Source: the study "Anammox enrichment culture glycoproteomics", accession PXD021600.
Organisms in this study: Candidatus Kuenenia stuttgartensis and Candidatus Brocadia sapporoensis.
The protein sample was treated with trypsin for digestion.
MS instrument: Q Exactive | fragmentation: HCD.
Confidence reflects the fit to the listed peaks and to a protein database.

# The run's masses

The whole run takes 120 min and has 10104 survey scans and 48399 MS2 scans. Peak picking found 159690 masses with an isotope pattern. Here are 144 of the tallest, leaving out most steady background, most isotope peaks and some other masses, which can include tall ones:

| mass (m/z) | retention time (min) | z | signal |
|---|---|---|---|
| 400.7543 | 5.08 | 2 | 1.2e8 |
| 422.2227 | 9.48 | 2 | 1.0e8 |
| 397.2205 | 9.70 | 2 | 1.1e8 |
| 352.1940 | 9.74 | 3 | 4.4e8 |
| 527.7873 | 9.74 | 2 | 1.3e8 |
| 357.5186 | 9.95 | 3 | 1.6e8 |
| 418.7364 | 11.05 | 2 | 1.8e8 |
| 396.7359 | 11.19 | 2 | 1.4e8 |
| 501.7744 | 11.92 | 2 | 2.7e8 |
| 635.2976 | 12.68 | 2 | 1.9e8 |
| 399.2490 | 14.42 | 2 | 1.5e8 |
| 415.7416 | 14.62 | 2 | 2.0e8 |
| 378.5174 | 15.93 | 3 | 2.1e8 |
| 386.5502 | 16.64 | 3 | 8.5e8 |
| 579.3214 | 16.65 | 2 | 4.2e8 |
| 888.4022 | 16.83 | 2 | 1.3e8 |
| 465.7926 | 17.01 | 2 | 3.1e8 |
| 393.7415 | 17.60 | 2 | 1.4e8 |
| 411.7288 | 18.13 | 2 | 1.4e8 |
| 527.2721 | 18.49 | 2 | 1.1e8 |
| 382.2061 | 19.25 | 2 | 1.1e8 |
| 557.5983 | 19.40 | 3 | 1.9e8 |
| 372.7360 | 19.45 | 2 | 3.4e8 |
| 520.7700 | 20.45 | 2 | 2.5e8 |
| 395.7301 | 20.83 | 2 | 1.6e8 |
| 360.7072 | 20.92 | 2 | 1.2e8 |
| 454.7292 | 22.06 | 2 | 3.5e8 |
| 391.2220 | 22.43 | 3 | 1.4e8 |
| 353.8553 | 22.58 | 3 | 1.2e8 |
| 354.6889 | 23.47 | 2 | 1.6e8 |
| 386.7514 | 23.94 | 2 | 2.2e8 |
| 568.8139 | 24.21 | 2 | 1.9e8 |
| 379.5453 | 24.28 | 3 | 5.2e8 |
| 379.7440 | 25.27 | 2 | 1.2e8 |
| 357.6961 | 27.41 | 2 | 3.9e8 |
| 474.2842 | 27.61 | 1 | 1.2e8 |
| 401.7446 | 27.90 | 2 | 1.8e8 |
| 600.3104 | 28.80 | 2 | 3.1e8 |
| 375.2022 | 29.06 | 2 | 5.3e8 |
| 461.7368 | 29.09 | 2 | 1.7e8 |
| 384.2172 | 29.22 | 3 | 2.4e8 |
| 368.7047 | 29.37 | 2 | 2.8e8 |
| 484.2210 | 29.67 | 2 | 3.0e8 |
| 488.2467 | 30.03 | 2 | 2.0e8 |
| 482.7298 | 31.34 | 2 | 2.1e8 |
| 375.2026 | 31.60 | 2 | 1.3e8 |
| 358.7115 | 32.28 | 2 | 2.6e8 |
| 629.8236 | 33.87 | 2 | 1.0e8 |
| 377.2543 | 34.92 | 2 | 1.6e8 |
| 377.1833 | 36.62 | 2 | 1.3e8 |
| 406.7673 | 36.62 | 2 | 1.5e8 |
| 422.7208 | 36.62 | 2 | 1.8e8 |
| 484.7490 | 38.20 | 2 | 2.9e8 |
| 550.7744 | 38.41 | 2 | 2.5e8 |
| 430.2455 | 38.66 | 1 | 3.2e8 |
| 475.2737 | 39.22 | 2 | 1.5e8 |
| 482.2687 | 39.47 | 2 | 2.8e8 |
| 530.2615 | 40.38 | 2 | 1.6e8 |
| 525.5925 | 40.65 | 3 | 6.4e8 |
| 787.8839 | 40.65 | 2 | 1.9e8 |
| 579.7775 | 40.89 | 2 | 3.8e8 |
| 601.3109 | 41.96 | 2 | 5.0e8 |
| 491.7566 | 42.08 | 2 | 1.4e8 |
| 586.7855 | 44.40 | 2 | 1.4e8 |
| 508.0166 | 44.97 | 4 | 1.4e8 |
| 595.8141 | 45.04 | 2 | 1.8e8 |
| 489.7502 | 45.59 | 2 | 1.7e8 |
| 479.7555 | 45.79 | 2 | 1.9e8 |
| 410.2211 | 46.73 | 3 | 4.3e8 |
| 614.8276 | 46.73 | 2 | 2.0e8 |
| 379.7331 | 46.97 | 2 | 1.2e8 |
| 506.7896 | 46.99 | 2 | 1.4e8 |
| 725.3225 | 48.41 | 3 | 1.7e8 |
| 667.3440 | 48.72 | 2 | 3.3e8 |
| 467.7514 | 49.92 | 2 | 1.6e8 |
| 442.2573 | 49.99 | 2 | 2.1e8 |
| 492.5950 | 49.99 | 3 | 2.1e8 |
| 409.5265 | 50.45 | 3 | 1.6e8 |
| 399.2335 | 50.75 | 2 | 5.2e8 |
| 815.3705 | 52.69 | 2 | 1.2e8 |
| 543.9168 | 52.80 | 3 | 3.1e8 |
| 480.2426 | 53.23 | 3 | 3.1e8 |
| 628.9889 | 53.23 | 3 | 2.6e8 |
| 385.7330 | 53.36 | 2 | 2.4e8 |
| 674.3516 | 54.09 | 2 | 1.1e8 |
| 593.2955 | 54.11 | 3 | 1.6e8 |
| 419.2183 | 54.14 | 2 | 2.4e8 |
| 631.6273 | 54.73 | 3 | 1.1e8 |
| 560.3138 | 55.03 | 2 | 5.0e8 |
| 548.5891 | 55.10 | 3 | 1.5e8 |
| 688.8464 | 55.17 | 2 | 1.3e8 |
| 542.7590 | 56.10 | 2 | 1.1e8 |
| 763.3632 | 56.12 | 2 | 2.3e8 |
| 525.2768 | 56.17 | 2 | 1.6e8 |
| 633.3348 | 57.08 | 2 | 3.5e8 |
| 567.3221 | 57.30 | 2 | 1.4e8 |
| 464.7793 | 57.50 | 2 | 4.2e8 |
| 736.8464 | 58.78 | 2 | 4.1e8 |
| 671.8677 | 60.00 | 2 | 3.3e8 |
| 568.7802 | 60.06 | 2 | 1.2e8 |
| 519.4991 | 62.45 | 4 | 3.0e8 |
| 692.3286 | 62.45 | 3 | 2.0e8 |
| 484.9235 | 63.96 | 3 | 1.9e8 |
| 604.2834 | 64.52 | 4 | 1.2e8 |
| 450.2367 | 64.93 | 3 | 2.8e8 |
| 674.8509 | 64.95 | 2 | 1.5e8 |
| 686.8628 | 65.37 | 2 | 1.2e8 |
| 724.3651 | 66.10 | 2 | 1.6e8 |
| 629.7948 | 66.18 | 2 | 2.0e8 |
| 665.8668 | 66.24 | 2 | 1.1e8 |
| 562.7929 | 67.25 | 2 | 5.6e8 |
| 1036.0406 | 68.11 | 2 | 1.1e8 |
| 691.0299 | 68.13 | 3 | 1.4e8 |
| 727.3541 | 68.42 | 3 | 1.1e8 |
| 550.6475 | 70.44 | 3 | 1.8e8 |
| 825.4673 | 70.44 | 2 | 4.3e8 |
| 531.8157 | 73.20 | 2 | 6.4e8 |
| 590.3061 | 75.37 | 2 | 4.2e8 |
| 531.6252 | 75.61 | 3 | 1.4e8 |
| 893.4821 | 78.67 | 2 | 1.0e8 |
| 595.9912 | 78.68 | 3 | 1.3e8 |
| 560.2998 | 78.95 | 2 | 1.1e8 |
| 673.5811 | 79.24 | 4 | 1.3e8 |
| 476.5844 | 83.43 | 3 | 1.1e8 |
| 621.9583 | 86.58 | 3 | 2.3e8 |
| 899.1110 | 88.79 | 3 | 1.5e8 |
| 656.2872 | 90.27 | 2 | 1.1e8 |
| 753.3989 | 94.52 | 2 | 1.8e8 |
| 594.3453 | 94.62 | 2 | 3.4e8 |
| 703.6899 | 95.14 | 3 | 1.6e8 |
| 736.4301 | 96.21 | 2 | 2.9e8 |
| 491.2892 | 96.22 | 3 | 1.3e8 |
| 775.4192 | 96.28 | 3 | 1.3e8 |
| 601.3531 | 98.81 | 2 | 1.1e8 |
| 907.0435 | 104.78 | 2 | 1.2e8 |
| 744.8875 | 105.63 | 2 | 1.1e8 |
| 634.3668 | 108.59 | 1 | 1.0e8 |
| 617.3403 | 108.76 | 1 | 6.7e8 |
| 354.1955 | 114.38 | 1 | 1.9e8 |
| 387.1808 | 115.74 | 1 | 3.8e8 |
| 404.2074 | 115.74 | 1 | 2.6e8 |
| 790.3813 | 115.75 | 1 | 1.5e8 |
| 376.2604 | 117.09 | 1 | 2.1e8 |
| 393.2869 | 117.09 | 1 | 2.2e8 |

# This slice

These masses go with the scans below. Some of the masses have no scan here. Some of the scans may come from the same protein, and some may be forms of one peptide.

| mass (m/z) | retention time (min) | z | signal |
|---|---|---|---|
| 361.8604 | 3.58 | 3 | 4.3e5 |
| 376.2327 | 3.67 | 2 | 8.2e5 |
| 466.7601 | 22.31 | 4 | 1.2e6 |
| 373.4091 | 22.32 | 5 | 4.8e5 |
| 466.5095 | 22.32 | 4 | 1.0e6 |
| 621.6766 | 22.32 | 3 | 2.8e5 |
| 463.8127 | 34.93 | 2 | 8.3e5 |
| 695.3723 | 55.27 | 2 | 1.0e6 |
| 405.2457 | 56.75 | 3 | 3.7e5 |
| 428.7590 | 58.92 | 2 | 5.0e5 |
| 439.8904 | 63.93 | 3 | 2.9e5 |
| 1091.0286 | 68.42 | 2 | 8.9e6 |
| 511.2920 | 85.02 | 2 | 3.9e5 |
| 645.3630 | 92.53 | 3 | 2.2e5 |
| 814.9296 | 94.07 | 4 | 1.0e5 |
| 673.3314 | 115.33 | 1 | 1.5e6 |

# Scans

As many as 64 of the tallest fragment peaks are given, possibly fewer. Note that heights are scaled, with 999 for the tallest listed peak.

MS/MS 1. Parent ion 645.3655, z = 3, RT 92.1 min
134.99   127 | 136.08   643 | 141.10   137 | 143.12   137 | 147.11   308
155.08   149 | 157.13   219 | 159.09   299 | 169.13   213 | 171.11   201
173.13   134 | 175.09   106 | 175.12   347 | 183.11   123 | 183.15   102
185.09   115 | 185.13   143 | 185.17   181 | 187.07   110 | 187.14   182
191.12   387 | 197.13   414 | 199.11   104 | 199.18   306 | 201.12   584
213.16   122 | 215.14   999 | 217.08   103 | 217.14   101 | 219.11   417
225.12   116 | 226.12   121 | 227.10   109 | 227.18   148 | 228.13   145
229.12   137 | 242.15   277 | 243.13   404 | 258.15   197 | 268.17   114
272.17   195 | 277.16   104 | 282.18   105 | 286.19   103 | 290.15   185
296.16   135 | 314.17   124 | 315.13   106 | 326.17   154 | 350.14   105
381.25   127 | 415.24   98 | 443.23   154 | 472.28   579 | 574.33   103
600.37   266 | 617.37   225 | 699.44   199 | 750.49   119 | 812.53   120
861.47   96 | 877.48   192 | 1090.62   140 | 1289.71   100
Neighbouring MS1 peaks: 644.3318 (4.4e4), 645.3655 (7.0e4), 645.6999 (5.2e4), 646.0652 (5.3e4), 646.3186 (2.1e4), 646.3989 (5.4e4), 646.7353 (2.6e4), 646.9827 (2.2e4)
Peptide matches:
  ELAFALGAADYLVKPVEK, very high, 99%
Source protein: histidine kinase (KsCSTR_18970, Q1Q2E8, Kuenenia stuttgartiensis)
Peak labels: 136.08 [immonium Y] | 147.11 [y1] | 215.14 [a2] | 225.12 [b2-H2O] | 242.15 [int ALG] | 243.13 [b2] | 258.15 [y2-H2O] | 290.15 [int AFA] | 296.16 [b3-H2O] | 314.17 [b3] | 315.13 [int GAAD] | 326.17 [int PVE] | 350.14 [int ADY] | 443.23 [b4-H2O] | 472.28 [y4] | 600.37 [y5] | 699.44 [y6] | 812.53 [y7] | 1090.62 [y9] | 1289.71 [y12]

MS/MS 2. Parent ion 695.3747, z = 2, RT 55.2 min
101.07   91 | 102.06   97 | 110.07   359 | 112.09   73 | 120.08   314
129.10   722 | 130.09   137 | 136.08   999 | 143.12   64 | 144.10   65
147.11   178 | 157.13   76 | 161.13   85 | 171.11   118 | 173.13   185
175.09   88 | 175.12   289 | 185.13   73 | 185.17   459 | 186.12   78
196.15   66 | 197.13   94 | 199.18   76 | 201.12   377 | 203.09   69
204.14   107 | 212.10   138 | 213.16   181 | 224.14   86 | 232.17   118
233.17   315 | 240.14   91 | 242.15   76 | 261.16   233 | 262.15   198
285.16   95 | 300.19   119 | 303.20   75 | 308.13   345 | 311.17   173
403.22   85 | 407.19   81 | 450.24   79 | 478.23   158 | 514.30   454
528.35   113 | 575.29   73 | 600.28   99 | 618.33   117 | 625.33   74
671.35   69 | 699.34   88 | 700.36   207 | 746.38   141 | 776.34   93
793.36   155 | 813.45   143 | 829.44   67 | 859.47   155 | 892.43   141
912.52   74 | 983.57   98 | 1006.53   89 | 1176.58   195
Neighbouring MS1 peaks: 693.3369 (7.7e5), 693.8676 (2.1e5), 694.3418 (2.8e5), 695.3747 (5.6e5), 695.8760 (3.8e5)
Peptide matches:
  SGYVAVIGEPNVGK, very high, 99%
Source protein: GTPase Era (era, Q1Q2B5, Kuenenia stuttgartiensis)
Peak labels: 102.06 [immonium E] | 129.10 [y1-H2O] | 130.09 [y1-NH3] | 136.08 [immonium Y] | 147.11 [y1] | 186.12 [y2-H2O] | 204.14 [y2] | 303.20 [y3] | 308.13 [b3] | 311.17 [int PNV] | 407.19 [b4] | 450.24 [a5] | 478.23 [b5] | 514.30 [y5] | 700.36 [y7] | 813.45 [y8] | 912.52 [y9] | 983.57 [y10]

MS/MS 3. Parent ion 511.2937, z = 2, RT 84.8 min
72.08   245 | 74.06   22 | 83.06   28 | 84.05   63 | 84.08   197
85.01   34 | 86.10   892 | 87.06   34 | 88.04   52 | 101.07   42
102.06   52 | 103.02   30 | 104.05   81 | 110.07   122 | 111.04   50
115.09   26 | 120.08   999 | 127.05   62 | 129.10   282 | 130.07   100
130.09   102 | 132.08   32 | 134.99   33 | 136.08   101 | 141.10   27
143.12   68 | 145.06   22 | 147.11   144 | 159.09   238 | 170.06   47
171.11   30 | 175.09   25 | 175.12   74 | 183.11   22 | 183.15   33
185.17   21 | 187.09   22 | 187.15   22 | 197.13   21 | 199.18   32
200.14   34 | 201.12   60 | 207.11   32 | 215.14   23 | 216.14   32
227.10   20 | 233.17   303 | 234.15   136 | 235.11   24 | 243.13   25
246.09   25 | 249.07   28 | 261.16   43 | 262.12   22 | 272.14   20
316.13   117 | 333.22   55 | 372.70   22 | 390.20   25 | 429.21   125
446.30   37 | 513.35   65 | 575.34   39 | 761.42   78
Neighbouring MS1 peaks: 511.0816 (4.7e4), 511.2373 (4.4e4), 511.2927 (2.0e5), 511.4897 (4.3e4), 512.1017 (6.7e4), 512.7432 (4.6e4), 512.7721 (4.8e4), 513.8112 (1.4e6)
Peptide matches:
  FLWELVSK, very high, 99%
Source protein: histidine kinase (KsCSTR_18970, Q1Q2E8, Kuenenia stuttgartiensis)
Peak labels: 72.08 [immonium V] | 84.05 [immonium E-H2O] | 84.08 [immonium K-NH3] | 86.10 [immonium L/I] | 102.06 [immonium E] | 120.08 [immonium F] | 129.10 [y1-H2O] | 130.09 [y1-NH3] | 147.11 [y1] | 159.09 [immonium W] | 215.14 [y4-NH3^2] | 216.14 [y2-H2O] | 233.17 [a2] | 234.15 [y2] | 243.13 [int EL] | 261.16 [b2] | 316.13 [int WE] | 333.22 [y3] | 372.70 [y6-NH3^2] | 429.21 [int LWE] | 446.30 [y4] | 575.34 [y5] | 761.42 [y6]

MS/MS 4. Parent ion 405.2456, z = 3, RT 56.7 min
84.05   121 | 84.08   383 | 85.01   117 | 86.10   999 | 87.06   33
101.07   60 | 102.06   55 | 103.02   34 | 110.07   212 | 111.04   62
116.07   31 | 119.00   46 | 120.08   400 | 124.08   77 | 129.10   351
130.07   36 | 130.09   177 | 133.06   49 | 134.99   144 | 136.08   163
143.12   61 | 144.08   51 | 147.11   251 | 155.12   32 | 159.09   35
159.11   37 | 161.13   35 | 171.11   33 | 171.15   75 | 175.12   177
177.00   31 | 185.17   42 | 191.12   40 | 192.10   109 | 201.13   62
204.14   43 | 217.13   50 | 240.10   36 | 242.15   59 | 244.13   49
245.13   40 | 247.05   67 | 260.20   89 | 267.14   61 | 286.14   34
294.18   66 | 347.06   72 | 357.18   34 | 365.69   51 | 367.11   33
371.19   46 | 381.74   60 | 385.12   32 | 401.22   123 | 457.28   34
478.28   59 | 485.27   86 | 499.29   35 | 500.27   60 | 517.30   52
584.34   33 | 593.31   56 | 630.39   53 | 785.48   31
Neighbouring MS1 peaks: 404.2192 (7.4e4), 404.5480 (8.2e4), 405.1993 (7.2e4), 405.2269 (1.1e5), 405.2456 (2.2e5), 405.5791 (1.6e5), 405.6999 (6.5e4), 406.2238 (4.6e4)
Peptide matches:
  KDGLAVLQELK, high, 90%
Source protein: histidine kinase (KsCSTR_18970, Q1Q2E8, Kuenenia stuttgartiensis)
Peak labels: 84.05 [immonium E-H2O] | 84.08 [immonium K-NH3] | 86.10 [immonium L/I] | 101.07 [immonium Q] | 102.06 [immonium E] | 129.10 [y1-H2O] | 130.09 [y1-NH3] | 147.11 [y1] | 242.15 [int GLA] | 244.13 [b2] | 260.20 [y2] | 286.14 [int DGL] | 357.18 [int DGLA] | 371.19 [int LQE] | 457.28 [a5] | 485.27 [b5] | 499.29 [y4-H2O] | 500.27 [y4-NH3] | 517.30 [y4] | 584.34 [b6] | 630.39 [y5]

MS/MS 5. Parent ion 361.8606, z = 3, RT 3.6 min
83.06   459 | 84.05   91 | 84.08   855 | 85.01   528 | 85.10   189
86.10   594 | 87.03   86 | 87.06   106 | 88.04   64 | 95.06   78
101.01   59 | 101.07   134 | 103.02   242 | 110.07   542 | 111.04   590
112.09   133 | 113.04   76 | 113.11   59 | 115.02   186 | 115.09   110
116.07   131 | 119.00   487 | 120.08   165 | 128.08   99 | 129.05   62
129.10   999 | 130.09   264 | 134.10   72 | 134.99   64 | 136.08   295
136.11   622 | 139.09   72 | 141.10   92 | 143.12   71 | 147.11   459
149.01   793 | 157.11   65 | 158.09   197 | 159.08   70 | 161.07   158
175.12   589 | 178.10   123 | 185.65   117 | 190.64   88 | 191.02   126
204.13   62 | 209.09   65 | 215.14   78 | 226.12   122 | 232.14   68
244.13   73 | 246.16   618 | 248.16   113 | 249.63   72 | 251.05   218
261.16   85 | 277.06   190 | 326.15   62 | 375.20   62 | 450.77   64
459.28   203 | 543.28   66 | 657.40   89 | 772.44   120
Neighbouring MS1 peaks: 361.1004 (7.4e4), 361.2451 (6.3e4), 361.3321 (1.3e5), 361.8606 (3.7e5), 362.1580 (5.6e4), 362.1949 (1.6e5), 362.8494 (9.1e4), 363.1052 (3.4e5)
Peptide matches: no reliable match

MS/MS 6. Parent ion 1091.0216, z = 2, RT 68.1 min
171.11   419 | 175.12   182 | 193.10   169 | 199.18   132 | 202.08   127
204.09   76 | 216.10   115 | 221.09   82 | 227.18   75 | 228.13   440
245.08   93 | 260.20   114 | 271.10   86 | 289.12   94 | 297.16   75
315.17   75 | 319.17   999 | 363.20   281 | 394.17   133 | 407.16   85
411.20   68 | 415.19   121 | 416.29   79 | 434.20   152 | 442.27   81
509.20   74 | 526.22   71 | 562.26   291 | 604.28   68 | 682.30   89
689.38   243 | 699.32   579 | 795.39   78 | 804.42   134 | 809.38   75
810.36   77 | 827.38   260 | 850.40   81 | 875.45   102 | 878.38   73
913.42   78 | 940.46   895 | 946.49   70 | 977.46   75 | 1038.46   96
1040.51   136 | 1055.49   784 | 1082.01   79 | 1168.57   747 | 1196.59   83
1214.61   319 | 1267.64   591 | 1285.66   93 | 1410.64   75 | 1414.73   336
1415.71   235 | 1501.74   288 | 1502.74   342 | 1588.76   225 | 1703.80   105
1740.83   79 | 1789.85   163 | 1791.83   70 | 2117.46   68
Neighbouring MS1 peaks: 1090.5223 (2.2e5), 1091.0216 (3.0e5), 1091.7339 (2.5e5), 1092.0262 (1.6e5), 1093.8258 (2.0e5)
Peptide matches: no confident match
Seems to contain ions of: VAGYSNSSFVIDLQHQDGSR (2+, m/z 1090.53): 171.11 [b2] | 175.12 [y1] | 228.13 [b3] | 319.17 [y3] | 434.20 [y4] | 562.26 [y5] | 699.32 [y6] | 827.38 [y7] | 940.46 [y8] | 1055.49 [y9] | 1168.57 [y10] | 1267.64 [y11] | 1501.74 [y13] | 1588.76 [y14] | 1789.85 [y16]

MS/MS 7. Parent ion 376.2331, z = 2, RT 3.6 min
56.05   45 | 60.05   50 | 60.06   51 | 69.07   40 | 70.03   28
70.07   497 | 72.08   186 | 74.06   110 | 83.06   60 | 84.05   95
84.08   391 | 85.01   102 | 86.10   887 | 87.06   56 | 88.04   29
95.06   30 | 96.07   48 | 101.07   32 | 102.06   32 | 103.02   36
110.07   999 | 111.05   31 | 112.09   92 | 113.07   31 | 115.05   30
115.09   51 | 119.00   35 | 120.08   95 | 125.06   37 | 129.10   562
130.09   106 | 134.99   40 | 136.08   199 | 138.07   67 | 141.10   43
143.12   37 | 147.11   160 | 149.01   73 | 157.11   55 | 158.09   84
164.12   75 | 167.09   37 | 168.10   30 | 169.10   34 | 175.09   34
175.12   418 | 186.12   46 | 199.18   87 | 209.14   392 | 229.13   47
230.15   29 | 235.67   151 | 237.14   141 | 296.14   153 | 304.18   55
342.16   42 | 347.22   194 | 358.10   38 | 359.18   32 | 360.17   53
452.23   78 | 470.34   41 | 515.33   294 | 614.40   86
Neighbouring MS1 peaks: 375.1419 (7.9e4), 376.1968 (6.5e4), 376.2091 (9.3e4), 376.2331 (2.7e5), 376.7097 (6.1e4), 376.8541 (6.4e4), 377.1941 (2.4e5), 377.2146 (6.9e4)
Peptide matches:
  HVGVIAR, high, 85%
  something unlisted, very low, 15%
Source protein: GTPase Era (era, Q1Q2B5, Kuenenia stuttgartiensis)
Peak labels: 72.08 [immonium V] | 86.10 [immonium L/I] | 110.07 [immonium H] | 112.09 [immonium R-NH3] | 157.11 [y1-H2O] | 158.09 [y1-NH3] | 175.12 [y1] | 209.14 [a2] | 229.13 [y2-NH3] | 237.14 [b2] | 515.33 [y5] | 614.40 [y6]

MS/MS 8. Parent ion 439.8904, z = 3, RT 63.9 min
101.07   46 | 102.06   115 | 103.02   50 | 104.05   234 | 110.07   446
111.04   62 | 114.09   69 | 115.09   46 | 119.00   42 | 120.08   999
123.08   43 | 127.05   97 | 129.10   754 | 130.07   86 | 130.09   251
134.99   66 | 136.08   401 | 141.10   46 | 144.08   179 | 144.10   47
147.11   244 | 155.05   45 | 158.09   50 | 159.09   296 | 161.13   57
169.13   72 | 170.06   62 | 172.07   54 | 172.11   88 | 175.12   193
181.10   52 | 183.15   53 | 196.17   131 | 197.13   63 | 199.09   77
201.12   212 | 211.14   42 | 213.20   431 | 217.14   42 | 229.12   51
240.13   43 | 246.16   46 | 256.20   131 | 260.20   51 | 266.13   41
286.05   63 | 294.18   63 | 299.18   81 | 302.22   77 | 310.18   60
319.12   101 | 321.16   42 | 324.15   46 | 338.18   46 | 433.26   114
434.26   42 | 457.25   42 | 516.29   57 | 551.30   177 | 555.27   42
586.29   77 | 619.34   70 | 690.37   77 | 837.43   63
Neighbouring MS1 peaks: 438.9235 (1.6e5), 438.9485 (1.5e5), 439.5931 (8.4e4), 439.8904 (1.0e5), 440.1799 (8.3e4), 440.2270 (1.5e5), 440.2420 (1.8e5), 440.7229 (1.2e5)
Peptide matches: not identified

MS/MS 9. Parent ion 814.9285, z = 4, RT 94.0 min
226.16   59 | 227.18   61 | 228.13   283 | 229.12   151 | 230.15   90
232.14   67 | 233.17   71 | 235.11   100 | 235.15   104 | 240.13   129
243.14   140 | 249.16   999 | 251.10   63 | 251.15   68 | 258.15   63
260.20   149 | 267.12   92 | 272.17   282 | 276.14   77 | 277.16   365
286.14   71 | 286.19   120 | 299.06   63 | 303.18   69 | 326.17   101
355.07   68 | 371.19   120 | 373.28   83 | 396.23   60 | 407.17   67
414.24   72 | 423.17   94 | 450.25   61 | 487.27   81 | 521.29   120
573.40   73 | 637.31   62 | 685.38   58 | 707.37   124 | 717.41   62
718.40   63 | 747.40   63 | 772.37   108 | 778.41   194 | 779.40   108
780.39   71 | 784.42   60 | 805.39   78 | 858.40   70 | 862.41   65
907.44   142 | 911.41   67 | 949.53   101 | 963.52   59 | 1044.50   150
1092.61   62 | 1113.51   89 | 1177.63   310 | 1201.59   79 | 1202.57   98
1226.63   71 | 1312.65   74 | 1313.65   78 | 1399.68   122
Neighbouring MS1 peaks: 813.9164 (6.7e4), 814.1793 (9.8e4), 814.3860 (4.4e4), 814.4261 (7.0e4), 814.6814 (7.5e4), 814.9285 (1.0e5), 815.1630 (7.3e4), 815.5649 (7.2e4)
Peptide matches:
  YILEQTKPVEFQDVEKEPMFNDTVILK as its M+3 isotope, high, 85%
  something unlisted, very low, 15%
Source protein: histidine kinase (KsCSTR_18970, Q1Q2E8, Kuenenia stuttgartiensis)
Peak labels: 249.16 [a2] | 260.20 [y2] | 277.16 [b2] | 326.17 [int PVE] | 371.19 [int LEQ] | 373.28 [y3] | 487.27 [b8^2] | 573.40 [y5] | 949.53 [y8] | 1177.63 [y10] | 1226.63 [b20^2]

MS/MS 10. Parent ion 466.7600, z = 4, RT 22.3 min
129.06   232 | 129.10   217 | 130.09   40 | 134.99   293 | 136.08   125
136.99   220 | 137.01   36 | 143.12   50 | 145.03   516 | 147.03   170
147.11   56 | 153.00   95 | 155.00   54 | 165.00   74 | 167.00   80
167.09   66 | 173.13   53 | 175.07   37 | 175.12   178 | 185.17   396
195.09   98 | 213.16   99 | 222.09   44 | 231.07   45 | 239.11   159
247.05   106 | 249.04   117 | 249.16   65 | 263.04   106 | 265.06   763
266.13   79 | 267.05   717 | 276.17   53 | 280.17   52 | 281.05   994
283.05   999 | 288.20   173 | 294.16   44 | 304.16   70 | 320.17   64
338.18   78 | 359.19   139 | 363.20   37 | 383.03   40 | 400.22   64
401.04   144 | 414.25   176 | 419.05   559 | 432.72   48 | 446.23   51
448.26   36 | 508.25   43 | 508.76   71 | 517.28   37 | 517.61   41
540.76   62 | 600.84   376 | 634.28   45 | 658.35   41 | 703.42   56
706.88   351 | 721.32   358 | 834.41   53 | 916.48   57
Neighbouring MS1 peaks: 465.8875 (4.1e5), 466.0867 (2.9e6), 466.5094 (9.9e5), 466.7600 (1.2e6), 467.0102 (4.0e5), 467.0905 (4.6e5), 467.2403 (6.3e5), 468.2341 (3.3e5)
Peptide matches:
  IVTHPDKRPETTAELR as its M+1 isotope, very high, 99%
Source protein: Hemerythrin-like domain-containing protein (kuste2822, Q1Q0P6, Kuenenia stuttgartiensis)
Peak labels: 175.12 [y1] | 185.17 [a2] | 213.16 [b2] | 288.20 [y2] | 400.22 [y3-NH3] | 517.28 [y13^3] | 517.61 [y13^3 M+1] | 600.84 [y10^2] | 658.35 [y11^2] | 706.88 [y12^2] | 916.48 [y8]

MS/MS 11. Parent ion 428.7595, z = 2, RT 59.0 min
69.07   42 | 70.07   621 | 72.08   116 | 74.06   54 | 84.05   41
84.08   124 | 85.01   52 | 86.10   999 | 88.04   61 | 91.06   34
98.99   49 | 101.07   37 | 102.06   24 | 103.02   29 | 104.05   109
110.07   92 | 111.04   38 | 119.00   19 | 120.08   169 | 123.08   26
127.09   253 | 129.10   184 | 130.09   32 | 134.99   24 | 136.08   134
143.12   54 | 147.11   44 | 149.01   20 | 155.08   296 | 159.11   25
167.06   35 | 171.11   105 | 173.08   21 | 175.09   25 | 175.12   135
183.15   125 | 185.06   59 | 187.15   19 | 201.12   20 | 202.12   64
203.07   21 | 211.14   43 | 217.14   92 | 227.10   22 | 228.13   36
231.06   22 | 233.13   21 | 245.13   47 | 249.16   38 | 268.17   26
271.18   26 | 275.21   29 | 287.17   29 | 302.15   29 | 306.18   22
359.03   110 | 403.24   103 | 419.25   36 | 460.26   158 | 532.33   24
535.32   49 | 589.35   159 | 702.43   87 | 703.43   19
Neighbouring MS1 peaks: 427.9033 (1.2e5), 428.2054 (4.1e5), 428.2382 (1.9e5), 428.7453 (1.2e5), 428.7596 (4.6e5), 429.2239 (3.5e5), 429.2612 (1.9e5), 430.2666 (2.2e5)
Peptide matches:
  GPLGIMLR, very high, 99%
Source protein: Hemerythrin-like domain-containing protein (kuste2822, Q1Q0P6, Kuenenia stuttgartiensis)
Peak labels: 70.07 [immonium P] | 86.10 [immonium L/I] | 104.05 [immonium M] | 127.09 [a2] | 143.12 [int LG-CO] | 155.08 [b2] | 171.11 [int LG] | 175.12 [y1] | 183.15 [int PL-CO] | 211.14 [int PL] | 217.14 [int IM-CO] | 245.13 [int IM] | 268.17 [b3] | 271.18 [y2-NH3] | 302.15 [int GIM] | 419.25 [y3] | 532.33 [y4] | 589.35 [y5] | 702.43 [y6]

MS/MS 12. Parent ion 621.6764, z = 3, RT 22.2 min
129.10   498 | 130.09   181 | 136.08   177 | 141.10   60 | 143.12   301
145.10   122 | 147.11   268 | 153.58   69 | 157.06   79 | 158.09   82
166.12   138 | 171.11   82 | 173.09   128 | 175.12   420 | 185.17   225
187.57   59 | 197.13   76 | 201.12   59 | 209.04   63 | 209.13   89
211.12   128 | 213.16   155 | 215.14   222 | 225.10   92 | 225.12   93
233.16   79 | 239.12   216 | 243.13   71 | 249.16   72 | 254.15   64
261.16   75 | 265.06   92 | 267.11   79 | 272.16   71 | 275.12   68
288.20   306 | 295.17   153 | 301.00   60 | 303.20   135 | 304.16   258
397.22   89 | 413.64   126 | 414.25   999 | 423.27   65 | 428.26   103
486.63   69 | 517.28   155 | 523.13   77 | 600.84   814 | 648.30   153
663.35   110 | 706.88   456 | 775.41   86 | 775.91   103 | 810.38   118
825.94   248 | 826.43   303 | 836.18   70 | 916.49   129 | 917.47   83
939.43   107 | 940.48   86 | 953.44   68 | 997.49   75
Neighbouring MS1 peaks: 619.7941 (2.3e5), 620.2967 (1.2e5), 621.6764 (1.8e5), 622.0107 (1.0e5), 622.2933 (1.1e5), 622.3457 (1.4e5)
Peptide matches:
  IVTHPDKRPETTAELR, very high, 99%
Source protein: Hemerythrin-like domain-containing protein (kuste2822, Q1Q0P6, Kuenenia stuttgartiensis)
Peak labels: 158.09 [y1-NH3] | 175.12 [y1] | 185.17 [a2] | 209.13 [y3^2] | 213.16 [b2] | 288.20 [y2] | 295.17 [y5^2] | 517.28 [y13^3] | 600.84 [y10^2] | 663.35 [b6] | 706.88 [y12^2] | 775.41 [y13^2] | 775.91 [y13^2 M+1] | 825.94 [y14^2] | 826.43 [y14^2 M+1] | 916.49 [y8]

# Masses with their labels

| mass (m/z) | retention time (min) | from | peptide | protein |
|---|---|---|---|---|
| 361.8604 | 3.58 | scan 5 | unknown | - |
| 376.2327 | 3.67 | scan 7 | HVGVIAR | era |
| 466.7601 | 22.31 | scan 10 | IVTHPDKRPETTAELR as its M+1 isotope | Hemerythrin-like domain-containing protein (Q1Q0P6) |
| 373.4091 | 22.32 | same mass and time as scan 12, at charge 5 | IVTHPDKRPETTAELR | Hemerythrin-like domain-containing protein (Q1Q0P6) |
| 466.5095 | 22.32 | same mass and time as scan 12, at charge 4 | IVTHPDKRPETTAELR | Hemerythrin-like domain-containing protein (Q1Q0P6) |
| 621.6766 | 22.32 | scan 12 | IVTHPDKRPETTAELR | Hemerythrin-like domain-containing protein (Q1Q0P6) |
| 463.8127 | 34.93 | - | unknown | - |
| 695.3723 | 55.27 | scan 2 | SGYVAVIGEPNVGK | era |
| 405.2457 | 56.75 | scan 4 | KDGLAVLQELK | histidine kinase (Q1Q2E8) |
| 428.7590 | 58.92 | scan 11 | GPLGIMLR | Hemerythrin-like domain-containing protein (Q1Q0P6) |
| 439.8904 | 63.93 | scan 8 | unknown | - |
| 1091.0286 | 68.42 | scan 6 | unknown | - |
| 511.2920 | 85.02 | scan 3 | FLWELVSK | histidine kinase (Q1Q2E8) |
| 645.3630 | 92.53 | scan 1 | ELAFALGAADYLVKPVEK | histidine kinase (Q1Q2E8) |
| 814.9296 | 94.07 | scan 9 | YILEQTKPVEFQDVEKEPMFNDTVILK as its M+3 isotope | histidine kinase (Q1Q2E8) |
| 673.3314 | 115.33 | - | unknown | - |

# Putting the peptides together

- Scans 1, 3, 4 and 9: 4 peptides of histidine kinase (KsCSTR_18970, Q1Q2E8, Kuenenia stuttgartiensis). These scans cover residues 97-104, 186-212, 750-760 and 780-797 of its 1110 residues.
- Scans 2 and 7: 2 peptides of GTPase Era (era, Q1Q2B5, Kuenenia stuttgartiensis). These scans cover residues 12-25 and 259-265 of its 301 residues.
- Scans 10, 11 and 12: 2 peptides of Hemerythrin-like domain-containing protein (kuste2822, Q1Q0P6, Kuenenia stuttgartiensis). These scans cover residues 29-44 and 78-85 of its 173 residues.